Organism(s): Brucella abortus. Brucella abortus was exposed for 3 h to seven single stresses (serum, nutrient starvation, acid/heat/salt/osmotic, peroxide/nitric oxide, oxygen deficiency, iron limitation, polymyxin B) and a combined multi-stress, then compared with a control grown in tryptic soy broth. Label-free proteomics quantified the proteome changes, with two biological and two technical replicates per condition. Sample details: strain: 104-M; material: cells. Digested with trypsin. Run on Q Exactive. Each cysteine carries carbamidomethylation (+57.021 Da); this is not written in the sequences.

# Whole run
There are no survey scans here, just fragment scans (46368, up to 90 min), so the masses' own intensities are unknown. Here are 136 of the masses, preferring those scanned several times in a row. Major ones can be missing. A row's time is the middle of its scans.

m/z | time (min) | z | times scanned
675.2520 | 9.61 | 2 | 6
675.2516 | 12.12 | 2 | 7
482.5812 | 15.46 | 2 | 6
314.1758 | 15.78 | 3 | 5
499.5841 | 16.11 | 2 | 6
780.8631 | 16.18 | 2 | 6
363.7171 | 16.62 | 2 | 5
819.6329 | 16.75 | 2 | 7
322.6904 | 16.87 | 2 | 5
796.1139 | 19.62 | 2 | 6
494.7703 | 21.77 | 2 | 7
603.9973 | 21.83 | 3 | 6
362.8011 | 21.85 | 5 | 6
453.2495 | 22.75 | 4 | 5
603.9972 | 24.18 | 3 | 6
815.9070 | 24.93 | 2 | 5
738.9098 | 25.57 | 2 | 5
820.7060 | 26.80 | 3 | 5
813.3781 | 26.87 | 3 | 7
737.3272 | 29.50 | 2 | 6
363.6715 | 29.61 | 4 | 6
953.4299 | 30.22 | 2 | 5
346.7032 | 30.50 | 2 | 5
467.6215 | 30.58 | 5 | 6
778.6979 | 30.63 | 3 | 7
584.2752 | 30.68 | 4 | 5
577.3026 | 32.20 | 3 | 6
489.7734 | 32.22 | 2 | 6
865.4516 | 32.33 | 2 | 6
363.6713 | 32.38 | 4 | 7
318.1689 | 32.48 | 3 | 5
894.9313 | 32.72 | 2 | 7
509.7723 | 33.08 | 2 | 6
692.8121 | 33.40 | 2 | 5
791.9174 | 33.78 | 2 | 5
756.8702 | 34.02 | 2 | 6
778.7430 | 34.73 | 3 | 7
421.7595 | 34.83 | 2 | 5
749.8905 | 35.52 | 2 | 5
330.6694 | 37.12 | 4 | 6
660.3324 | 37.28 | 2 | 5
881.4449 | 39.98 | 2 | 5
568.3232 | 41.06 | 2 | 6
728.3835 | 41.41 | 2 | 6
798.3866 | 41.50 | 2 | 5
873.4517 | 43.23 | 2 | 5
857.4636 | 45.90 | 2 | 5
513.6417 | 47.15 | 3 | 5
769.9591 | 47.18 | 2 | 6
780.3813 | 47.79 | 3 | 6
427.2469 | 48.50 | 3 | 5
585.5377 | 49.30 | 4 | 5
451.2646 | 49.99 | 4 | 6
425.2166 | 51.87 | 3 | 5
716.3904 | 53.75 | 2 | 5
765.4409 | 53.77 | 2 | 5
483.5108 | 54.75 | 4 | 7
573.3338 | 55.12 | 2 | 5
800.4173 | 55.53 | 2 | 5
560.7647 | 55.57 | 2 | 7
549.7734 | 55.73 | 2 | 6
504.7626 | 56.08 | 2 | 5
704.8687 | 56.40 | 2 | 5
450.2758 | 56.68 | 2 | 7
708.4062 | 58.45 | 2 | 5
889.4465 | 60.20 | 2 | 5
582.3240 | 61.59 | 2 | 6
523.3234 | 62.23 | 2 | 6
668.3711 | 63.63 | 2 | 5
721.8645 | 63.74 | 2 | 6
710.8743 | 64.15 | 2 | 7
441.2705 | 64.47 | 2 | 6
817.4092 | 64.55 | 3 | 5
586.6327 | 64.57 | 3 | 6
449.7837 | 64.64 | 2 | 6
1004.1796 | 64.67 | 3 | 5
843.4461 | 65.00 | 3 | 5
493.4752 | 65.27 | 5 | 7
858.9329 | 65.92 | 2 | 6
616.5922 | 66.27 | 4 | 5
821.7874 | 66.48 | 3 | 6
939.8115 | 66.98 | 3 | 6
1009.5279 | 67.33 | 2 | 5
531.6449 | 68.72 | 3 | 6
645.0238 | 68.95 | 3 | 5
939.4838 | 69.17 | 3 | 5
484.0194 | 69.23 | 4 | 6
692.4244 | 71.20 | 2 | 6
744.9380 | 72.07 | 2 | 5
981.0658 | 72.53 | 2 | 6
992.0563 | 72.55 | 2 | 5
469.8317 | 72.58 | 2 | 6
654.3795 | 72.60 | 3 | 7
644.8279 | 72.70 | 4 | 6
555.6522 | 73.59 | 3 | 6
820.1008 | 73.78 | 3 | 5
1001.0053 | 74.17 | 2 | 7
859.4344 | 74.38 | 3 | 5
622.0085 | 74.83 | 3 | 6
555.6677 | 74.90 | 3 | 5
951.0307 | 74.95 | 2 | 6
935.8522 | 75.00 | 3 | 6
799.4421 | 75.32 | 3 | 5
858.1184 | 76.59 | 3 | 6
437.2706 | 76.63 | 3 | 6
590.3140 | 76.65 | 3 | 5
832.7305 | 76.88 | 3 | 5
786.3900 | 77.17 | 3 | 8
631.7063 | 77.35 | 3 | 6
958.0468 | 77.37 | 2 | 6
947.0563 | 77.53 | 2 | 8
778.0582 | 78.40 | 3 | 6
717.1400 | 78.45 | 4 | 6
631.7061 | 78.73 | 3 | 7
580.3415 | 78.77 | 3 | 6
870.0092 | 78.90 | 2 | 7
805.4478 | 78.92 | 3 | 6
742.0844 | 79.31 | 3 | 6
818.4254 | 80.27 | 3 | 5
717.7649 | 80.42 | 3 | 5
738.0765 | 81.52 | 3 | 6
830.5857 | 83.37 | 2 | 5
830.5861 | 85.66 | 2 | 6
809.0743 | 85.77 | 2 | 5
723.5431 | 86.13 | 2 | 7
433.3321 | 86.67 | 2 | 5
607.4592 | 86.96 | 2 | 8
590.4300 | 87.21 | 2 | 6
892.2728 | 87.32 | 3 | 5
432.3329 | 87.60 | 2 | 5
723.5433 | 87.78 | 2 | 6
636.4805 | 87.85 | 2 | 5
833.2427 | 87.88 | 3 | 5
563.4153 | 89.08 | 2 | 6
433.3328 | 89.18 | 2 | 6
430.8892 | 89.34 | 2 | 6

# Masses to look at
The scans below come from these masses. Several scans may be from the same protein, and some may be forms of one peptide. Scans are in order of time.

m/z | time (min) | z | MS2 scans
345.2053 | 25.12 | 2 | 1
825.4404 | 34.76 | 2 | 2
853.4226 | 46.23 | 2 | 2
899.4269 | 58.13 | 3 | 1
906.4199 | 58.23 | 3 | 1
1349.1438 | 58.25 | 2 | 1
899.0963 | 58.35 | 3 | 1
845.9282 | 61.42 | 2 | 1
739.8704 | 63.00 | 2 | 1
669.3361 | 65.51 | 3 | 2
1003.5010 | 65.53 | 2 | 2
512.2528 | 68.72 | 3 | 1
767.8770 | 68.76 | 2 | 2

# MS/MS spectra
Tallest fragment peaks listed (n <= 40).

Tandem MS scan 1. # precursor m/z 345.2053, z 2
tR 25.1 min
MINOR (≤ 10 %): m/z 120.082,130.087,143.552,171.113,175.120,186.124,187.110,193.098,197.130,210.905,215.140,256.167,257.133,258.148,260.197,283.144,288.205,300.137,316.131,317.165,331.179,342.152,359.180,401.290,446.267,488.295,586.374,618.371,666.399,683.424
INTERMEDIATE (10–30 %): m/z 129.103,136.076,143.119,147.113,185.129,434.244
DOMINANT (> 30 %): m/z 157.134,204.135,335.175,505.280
Top candidate: AIAVMGK
Estimated confidence: secure
Identified fragments: 129.103 -> y1-H2O, 130.087 -> y1-NH3, 143.119 -> internal-AV-CO, 147.113 -> y1, 157.134 -> a2, 171.113 -> internal-AV, 185.129 -> b2, 186.124 -> y2-H2O, 187.110 -> y2-NH3, 204.135 -> y2, 256.167 -> b3, 317.165 -> y3-H2O, 335.175 -> y3, 434.244 -> y4, 505.280 -> y5, 618.371 -> y6

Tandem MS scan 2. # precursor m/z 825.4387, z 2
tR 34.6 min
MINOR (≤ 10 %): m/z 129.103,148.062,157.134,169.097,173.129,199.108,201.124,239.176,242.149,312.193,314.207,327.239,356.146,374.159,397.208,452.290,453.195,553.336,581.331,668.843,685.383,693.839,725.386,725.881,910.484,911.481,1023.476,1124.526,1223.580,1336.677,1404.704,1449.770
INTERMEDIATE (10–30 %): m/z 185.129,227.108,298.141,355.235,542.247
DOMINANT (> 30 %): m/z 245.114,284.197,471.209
Top candidate: no confident match

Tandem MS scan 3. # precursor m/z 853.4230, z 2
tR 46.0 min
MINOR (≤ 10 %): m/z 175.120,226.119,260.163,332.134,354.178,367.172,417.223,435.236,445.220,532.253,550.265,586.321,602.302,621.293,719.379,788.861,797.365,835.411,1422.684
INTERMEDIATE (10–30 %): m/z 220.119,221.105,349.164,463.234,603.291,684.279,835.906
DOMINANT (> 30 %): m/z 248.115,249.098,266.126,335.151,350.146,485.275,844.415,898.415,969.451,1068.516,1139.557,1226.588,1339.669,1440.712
Top candidate: QHTLSAVATLAYDCR
Estimated confidence: secure
Identified fragments: 175.120 -> y1, 248.115 -> b2-H2O, 249.098 -> b2-NH3, 266.126 -> b2, 335.151 -> y2, 349.164 -> b3-H2O, 350.146 -> b3-NH3, 367.172 -> b3, 463.234 -> b4-NH3, 550.265 -> b5-NH3, 621.293 -> b6-NH3, 684.279 -> y5, 719.379 -> b7-H2O, 797.365 -> y6, 844.415 -> precursor-H2O++, 898.415 -> y7, 969.451 -> y8, 1068.516 -> y9, 1139.557 -> y10, 1226.588 -> y11, 1339.669 -> y12, 1440.712 -> y13

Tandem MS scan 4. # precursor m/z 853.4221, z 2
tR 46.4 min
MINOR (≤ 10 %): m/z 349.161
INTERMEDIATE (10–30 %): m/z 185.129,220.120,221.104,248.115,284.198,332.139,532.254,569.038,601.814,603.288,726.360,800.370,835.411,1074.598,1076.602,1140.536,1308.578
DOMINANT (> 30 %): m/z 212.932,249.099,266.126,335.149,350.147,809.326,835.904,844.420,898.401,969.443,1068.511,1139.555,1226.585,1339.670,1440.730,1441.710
The same precursor as scan 3 and at about the same time. Recurring here: scan 3's y2, y7, y8, y9, y10, y11, y12 and y13.
Top candidate: QHTLSAVATLAYDCR
Estimated confidence: secure
Identified fragments: 185.129 -> internal-LA, 248.115 -> b2-H2O, 249.099 -> b2-NH3, 266.126 -> b2, 335.149 -> y2, 349.161 -> b3-H2O, 350.147 -> b3-NH3, 844.420 -> precursor-H2O++, 898.401 -> y7, 969.443 -> y8, 1068.511 -> y9, 1139.555 -> y10, 1226.585 -> y11, 1339.670 -> y12, 1440.730 -> y13

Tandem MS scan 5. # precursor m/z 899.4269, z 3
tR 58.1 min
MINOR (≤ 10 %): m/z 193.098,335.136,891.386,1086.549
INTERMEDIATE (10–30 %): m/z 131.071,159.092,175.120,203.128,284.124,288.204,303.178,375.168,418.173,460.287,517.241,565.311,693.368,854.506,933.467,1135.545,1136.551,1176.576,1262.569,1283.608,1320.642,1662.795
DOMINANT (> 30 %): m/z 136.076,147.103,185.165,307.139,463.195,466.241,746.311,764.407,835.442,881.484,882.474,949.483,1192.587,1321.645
Top candidate: GGGYQPGEPNYAAIQGWNAAQVYQR selected as M+1
Estimated confidence: uncertain
Other possibilities: GGGYQPGEPN(deam)YAAIQGWNAAQVYQR [outside chance]; GGGYQPGEPNYAAIQ(deam)GWNAAQVYQR [outside chance]
Identified fragments, assuming the first: 136.076 -> Y immonium, 159.092 -> W immonium, 175.120 -> y1, 284.124 -> internal-PGE, 303.178 -> y2, 307.139 -> a4, 335.136 -> b4, 375.168 -> internal-PNY, 463.195 -> b5, 466.241 -> y3, 517.241 -> internal-PNYAA, 565.311 -> y4, 693.368 -> y5, 746.311 -> b8, 764.407 -> y6, 835.442 -> y7, 949.483 -> y8, 1192.587 -> y10, 1320.642 -> y11, 1321.645 -> y11 13C

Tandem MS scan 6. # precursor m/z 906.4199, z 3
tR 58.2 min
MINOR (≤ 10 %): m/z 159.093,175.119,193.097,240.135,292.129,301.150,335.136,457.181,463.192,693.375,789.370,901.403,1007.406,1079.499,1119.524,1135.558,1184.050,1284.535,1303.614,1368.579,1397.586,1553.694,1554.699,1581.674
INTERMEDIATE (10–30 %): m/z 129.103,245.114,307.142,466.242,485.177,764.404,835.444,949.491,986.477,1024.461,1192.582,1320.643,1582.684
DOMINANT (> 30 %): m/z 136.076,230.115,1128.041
Top candidate: GGGYQPGEPNYAAIQGWNAAQVYQR, carrying a sodium ion in place of a proton (+21.982 Da) at an undetermined site
Estimated confidence: probable
Identified fragments: 136.076 -> Y immonium, 159.093 -> W immonium, 175.119 -> y1, 292.129 -> internal-YQ, 307.142 -> a4, 335.136 -> b4, 463.192 -> b5, 466.242 -> y3, 693.375 -> y5, 764.404 -> y6, 835.444 -> y7, 949.491 -> y8, 1079.499 -> y19++, 1119.524 -> y20-NH3++, 1128.041 -> y20++, 1135.558 -> y9, 1192.582 -> y10, 1284.535 -> b13, 1303.614 -> y11-NH3, 1320.643 -> y11, 1397.586 -> b14, 1554.699 -> a16, 1582.684 -> b16

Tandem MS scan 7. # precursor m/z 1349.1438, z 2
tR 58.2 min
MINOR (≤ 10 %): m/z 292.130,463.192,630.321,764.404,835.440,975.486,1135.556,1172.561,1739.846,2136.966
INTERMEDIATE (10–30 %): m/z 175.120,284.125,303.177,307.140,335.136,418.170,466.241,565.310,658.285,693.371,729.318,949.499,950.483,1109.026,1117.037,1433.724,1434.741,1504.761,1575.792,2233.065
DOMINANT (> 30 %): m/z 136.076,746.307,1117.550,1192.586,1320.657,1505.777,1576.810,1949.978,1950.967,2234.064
Top candidate: GGGYQPGEPNYAAIQGWNAAQVYQR selected as M+2
Estimated confidence: secure
Identified fragments: 136.076 -> Y immonium, 175.120 -> y1, 284.125 -> internal-PGE, 292.130 -> internal-YQ, 303.177 -> y2, 307.140 -> a4, 335.136 -> b4, 463.192 -> b5, 466.241 -> y3, 565.310 -> y4, 630.321 -> internal-PNYAAI, 658.285 -> internal-PGEPNY, 693.371 -> y5, 746.307 -> b8, 764.404 -> y6, 835.440 -> y7, 949.499 -> y8, 975.486 -> y17++, 1117.037 -> y20++, 1135.556 -> y9, 1172.561 -> y21-NH3++, 1192.586 -> y10, 1320.657 -> y11, 1433.724 -> y12, 1504.761 -> y13, 1575.792 -> y14, 1949.978 -> y17, 1950.967 -> y17 13C, 2233.065 -> y20, 2234.064 -> y20 13C

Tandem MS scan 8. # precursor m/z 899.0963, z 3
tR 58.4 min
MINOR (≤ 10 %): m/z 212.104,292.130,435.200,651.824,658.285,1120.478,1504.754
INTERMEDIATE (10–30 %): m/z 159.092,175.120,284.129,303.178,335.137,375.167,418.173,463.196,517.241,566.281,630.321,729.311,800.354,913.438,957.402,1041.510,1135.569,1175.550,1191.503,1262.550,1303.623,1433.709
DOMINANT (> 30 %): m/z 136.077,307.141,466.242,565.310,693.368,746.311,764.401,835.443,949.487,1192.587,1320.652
Relative to scan 6, the neutral mass is about 21.97 Da lighter. The peaks in common include that scan's y3, y5, y6, y7, y8, y9, y10 and y11. Moved by the same mass: scan 6's b13 to 1262.550.
Top candidate: GGGYQPGEPNYAAIQGWNAAQVYQR
Estimated confidence: secure
Identified fragments: 136.077 -> Y immonium, 159.092 -> W immonium, 175.120 -> y1, 212.104 -> internal-PN, 292.130 -> internal-YQ, 303.178 -> y2, 307.141 -> a4, 335.137 -> b4, 375.167 -> internal-PNY, 435.200 -> a5, 463.196 -> b5, 466.242 -> y3, 517.241 -> internal-PNYAA, 565.310 -> y4, 630.321 -> internal-PNYAAI, 658.285 -> internal-PGEPNY, 693.368 -> y5, 746.311 -> b8, 764.401 -> y6, 835.443 -> y7, 949.487 -> y8, 957.402 -> b10, 1120.478 -> b11, 1135.569 -> y9, 1175.550 -> y10-NH3, 1191.503 -> b12, 1192.587 -> y10, 1262.550 -> b13, 1303.623 -> y11-NH3, 1320.652 -> y11, 1433.709 -> y12, 1504.754 -> y13

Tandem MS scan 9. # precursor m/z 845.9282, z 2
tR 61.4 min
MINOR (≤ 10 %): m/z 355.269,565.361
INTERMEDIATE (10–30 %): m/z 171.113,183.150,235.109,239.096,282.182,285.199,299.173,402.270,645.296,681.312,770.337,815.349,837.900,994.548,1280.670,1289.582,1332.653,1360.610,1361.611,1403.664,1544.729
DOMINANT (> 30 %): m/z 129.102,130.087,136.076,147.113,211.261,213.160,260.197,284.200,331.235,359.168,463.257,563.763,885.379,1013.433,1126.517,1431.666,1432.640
Top candidate: RSDYFTDQLYAALK
Estimated confidence: secure
Identified fragments: 129.102 -> y1-H2O, 130.087 -> y1-NH3, 136.076 -> Y immonium, 147.113 -> y1, 235.109 -> internal-YA, 260.197 -> y2, 331.235 -> y3, 359.168 -> b3, 402.270 -> y4, 563.763 -> b9++, 645.296 -> b10++, 770.337 -> b6, 885.379 -> b7, 1013.433 -> b8, 1126.517 -> b9, 1289.582 -> b10, 1360.610 -> b11, 1403.664 -> a12, 1431.666 -> b12, 1544.729 -> b13

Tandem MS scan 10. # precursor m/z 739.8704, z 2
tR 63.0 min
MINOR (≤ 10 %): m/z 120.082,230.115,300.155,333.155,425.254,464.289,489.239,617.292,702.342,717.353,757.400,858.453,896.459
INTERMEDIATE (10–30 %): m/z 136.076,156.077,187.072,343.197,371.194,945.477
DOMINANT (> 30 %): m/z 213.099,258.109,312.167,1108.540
Top candidate: ADALYSTANFLVGH
Estimated confidence: secure
Identified fragments: 120.082 -> F immonium, 136.076 -> Y immonium, 156.077 -> y1, 187.072 -> b2, 213.099 -> y2, 230.115 -> a3, 258.109 -> b3, 300.155 -> internal-DAL, 312.167 -> y3, 333.155 -> internal-ANF, 343.197 -> a4, 371.194 -> b4, 425.254 -> y4, 757.400 -> y7, 858.453 -> y8, 945.477 -> y9, 1108.540 -> y10

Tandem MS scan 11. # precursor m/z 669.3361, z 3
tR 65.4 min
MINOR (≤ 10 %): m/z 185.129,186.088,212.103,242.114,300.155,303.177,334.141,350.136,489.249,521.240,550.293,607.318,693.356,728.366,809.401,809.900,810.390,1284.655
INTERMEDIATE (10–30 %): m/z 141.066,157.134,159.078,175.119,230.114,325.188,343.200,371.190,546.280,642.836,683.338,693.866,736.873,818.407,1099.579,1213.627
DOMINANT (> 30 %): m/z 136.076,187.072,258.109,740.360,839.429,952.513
Relative to scan 10, the neutral mass is about 527.26 Da heavier. Shared peaks include that scan's b2, b3 and b4. Moved by the same mass: scan 10's y1 to 683.338 (y5 here), y2 to 740.360 (y6 here), y3 to 839.429 (y7 here), y4 to 952.513 (y8 here), y7 to 1284.655 (y11 here).
Top candidate: ADALYSTANFLVGHGWQR
Estimated confidence: secure
Identified fragments: 136.076 -> Y immonium, 157.134 -> internal-AL-CO, 159.078 -> a2, 175.119 -> y1, 185.129 -> internal-AL, 186.088 -> internal-AN, 187.072 -> b2, 230.114 -> a3, 258.109 -> b3, 300.155 -> internal-DAL, 303.177 -> y2, 343.200 -> a4, 371.190 -> b4, 546.280 -> y4, 550.293 -> y9++, 607.318 -> y10++, 642.836 -> y11++, 683.338 -> y5, 693.356 -> y12++, 728.366 -> y13-NH3++, 736.873 -> y13++, 740.360 -> y6, 809.401 -> y14-H2O++, 809.900 -> y14-NH3++, 818.407 -> y14++, 839.429 -> y7, 952.513 -> y8, 1099.579 -> y9, 1213.627 -> y10, 1284.655 -> y11

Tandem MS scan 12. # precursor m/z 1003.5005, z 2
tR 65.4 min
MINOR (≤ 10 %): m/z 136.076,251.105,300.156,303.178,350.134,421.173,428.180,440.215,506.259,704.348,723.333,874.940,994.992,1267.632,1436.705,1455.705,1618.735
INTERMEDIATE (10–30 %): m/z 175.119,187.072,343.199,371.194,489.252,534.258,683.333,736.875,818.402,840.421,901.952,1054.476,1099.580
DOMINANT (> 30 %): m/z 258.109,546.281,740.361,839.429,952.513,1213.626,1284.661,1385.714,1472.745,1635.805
Same neutral mass as scan 11, in a different charge state and at about the same time. Recurring here: that scan's y6, y7, y8, y9, y10, y11, y13++ and y14++.
Top candidate: ADALYSTANFLVGHGWQR
Estimated confidence: secure
Identified fragments: 136.076 -> Y immonium, 175.119 -> y1, 187.072 -> b2, 251.105 -> internal-YS, 258.109 -> b3, 300.156 -> internal-DAL, 303.178 -> y2, 343.199 -> a4, 371.194 -> b4, 506.259 -> a5, 534.258 -> b5, 546.281 -> y4, 683.333 -> y5, 723.333 -> y6-NH3, 736.875 -> y13++, 740.361 -> y6, 818.402 -> y14++, 839.429 -> y7, 874.940 -> y15++, 901.952 -> y16-NH3++, 952.513 -> y8, 994.992 -> precursor-NH3++, 1099.580 -> y9, 1213.626 -> y10, 1267.632 -> y11-NH3, 1284.661 -> y11, 1385.714 -> y12, 1455.705 -> y13-NH3, 1472.745 -> y13, 1635.805 -> y14

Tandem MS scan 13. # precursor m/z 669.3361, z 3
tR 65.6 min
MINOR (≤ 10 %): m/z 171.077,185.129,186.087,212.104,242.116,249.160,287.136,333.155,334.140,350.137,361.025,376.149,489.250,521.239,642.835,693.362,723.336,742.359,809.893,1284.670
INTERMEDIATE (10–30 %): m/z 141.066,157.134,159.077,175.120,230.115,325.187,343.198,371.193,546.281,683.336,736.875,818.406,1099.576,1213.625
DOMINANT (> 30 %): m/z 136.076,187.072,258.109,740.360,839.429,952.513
The same precursor as scan 11 and at about the same time. Recurring here: that scan's y8, y9, y10, y11, y11++, y12++, y13++ and y14++.
Top candidate: ADALYSTANFLVGHGWQR
Estimated confidence: secure
Identified fragments: 136.076 -> Y immonium, 157.134 -> internal-AL-CO, 159.077 -> a2, 175.120 -> y1, 185.129 -> internal-AL, 186.087 -> internal-AN, 187.072 -> b2, 230.115 -> a3, 258.109 -> b3, 287.136 -> internal-TAN, 333.155 -> internal-ANF, 343.198 -> a4, 371.193 -> b4, 546.281 -> y4, 642.835 -> y11++, 683.336 -> y5, 693.362 -> y12++, 723.336 -> y6-NH3, 736.875 -> y13++, 740.360 -> y6, 809.893 -> y14-NH3++, 818.406 -> y14++, 839.429 -> y7, 952.513 -> y8, 1099.576 -> y9, 1213.625 -> y10, 1284.670 -> y11

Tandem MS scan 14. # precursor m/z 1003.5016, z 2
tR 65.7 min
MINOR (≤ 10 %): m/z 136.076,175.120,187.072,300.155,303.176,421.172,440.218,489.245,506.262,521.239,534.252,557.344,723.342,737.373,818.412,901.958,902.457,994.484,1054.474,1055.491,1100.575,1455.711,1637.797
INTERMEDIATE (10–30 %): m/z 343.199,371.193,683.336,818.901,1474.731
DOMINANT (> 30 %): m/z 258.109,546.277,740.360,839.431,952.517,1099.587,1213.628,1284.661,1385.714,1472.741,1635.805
The same neutral mass as scan 11, at another charge and at about the same time. Recurring here: that scan's y5, y6, y7, y8, y9, y10, y11 and y14++.
Top candidate: ADALYSTANFLVGHGWQR
Estimated confidence: secure
Identified fragments: 136.076 -> Y immonium, 175.120 -> y1, 187.072 -> b2, 258.109 -> b3, 300.155 -> internal-DAL, 303.176 -> y2, 343.199 -> a4, 371.193 -> b4, 506.262 -> a5, 534.252 -> b5, 546.277 -> y4, 683.336 -> y5, 723.342 -> y6-NH3, 740.360 -> y6, 818.412 -> y14++, 839.431 -> y7, 901.958 -> y16-NH3++, 902.457 -> y16-NH3++ 13C, 952.517 -> y8, 994.484 -> precursor-H2O++, 1054.474 -> b10, 1099.587 -> y9, 1213.628 -> y10, 1284.661 -> y11, 1385.714 -> y12, 1455.711 -> y13-NH3, 1472.741 -> y13, 1635.805 -> y14

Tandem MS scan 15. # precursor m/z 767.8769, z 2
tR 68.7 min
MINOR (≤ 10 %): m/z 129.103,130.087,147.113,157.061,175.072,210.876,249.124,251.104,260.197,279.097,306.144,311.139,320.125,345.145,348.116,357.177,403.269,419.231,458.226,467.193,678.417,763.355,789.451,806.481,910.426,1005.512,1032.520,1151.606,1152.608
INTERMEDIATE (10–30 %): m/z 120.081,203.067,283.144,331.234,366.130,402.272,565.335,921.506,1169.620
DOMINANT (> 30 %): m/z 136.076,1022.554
Relative to scan 9, the neutral mass is about 156.10 Da lighter. Shared peaks include that scan's y1, y2, y3 and y4. Moved by the same mass: that scan's b3 to 203.067 (b2 here).
Top candidate: SDYFTDQLYAALK
Estimated confidence: secure
Identified fragments: 120.081 -> F immonium, 129.103 -> y1-H2O, 130.087 -> y1-NH3, 136.076 -> Y immonium, 147.113 -> y1, 175.072 -> a2, 203.067 -> b2, 249.124 -> internal-FT, 251.104 -> internal-DY-CO, 260.197 -> y2, 279.097 -> internal-DY, 283.144 -> internal-YF-CO, 306.144 -> internal-YAA, 311.139 -> internal-YF, 331.234 -> y3, 348.116 -> b3-H2O, 357.177 -> internal-DQL, 366.130 -> b3, 402.272 -> y4, 419.231 -> internal-LYAA, 458.226 -> internal-TDQL, 565.335 -> y5, 678.417 -> y6, 789.451 -> y7-NH3, 806.481 -> y7, 921.506 -> y8, 1022.554 -> y9, 1151.606 -> y10-H2O, 1152.608 -> y10-H2O 13C, 1169.620 -> y10

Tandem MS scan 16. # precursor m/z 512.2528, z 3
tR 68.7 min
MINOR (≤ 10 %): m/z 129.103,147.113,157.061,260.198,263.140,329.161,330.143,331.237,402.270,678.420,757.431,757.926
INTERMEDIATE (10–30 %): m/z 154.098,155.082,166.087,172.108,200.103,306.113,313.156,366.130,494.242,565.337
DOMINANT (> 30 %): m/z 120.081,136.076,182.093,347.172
The same neutral mass as scan 15, in a different charge state and at about the same time. Shared peaks include that scan's b3, y1, y2, y3, y4, y5 and y6.
Top candidate: SDYFTDQLYAALK
Estimated confidence: secure
Identified fragments: 120.081 -> F immonium, 129.103 -> y1-H2O, 136.076 -> Y immonium, 147.113 -> y1, 260.198 -> y2, 331.237 -> y3, 366.130 -> b3, 402.270 -> y4, 565.337 -> y5, 678.420 -> y6

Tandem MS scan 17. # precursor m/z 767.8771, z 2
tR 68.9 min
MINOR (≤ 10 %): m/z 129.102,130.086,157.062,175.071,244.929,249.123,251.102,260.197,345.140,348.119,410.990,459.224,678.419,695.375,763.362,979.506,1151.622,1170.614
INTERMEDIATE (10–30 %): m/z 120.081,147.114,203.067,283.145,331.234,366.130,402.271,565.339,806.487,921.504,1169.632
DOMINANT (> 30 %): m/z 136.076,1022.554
The same precursor as scan 15 and at about the same time. Shared peaks include that scan's y3, y4, y5, y6, y7, y8, y9 and y10.
Top candidate: SDYFTDQLYAALK
Estimated confidence: secure
Identified fragments: 120.081 -> F immonium, 129.102 -> y1-H2O, 130.086 -> y1-NH3, 136.076 -> Y immonium, 147.114 -> y1, 175.071 -> a2, 203.067 -> b2, 249.123 -> internal-FT, 260.197 -> y2, 331.234 -> y3, 345.140 -> internal-TDQ, 348.119 -> b3-H2O, 366.130 -> b3, 402.271 -> y4, 565.339 -> y5, 678.419 -> y6, 806.487 -> y7, 921.504 -> y8, 1022.554 -> y9, 1151.622 -> y10-H2O, 1169.632 -> y10

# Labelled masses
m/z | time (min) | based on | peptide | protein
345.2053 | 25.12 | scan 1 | AIAVMGK | Lytic murein transglycosylase, hypothetical (Q57B61)
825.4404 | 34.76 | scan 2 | unlabelled | -
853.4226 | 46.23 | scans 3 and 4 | QHTLSAVATLAYDCR | Lytic murein transglycosylase, hypothetical (Q57B61)
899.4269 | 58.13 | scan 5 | GGGYQPGEPNYAAIQGWNAAQVYQR selected as M+1 (uncertain) | Lytic murein transglycosylase, hypothetical (Q57B61)
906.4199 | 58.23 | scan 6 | GGGYQPGEPNYAAIQGWNAAQVYQR + a sodium ion in place of a proton (+21.982 Da) (site open) | Lytic murein transglycosylase, hypothetical (Q57B61)
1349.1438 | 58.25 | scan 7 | GGGYQPGEPNYAAIQGWNAAQVYQR selected as M+2 | Lytic murein transglycosylase, hypothetical (Q57B61)
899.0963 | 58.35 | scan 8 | GGGYQPGEPNYAAIQGWNAAQVYQR | Lytic murein transglycosylase, hypothetical (Q57B61)
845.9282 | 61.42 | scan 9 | RSDYFTDQLYAALK | Lytic murein transglycosylase, hypothetical (Q57B61)
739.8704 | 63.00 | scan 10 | ADALYSTANFLVGH | Lytic murein transglycosylase, hypothetical (Q57B61)
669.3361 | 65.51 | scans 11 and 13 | ADALYSTANFLVGHGWQR | Lytic murein transglycosylase, hypothetical (Q57B61)
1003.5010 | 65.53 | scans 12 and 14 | ADALYSTANFLVGHGWQR | Lytic murein transglycosylase, hypothetical (Q57B61)
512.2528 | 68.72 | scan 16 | SDYFTDQLYAALK | Lytic murein transglycosylase, hypothetical (Q57B61)
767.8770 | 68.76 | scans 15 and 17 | SDYFTDQLYAALK | Lytic murein transglycosylase, hypothetical (Q57B61)

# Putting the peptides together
- Scans 1, 3, 4, 5, 6, 7, 8, 9, 10, 11, 12, 13, 14, 15, 16 and 17: 7 peptides of Lytic murein transglycosylase, hypothetical (BruAb1_1807, Q57B61). These scans cover residues 144-172 and 221-270 of its 275 residues.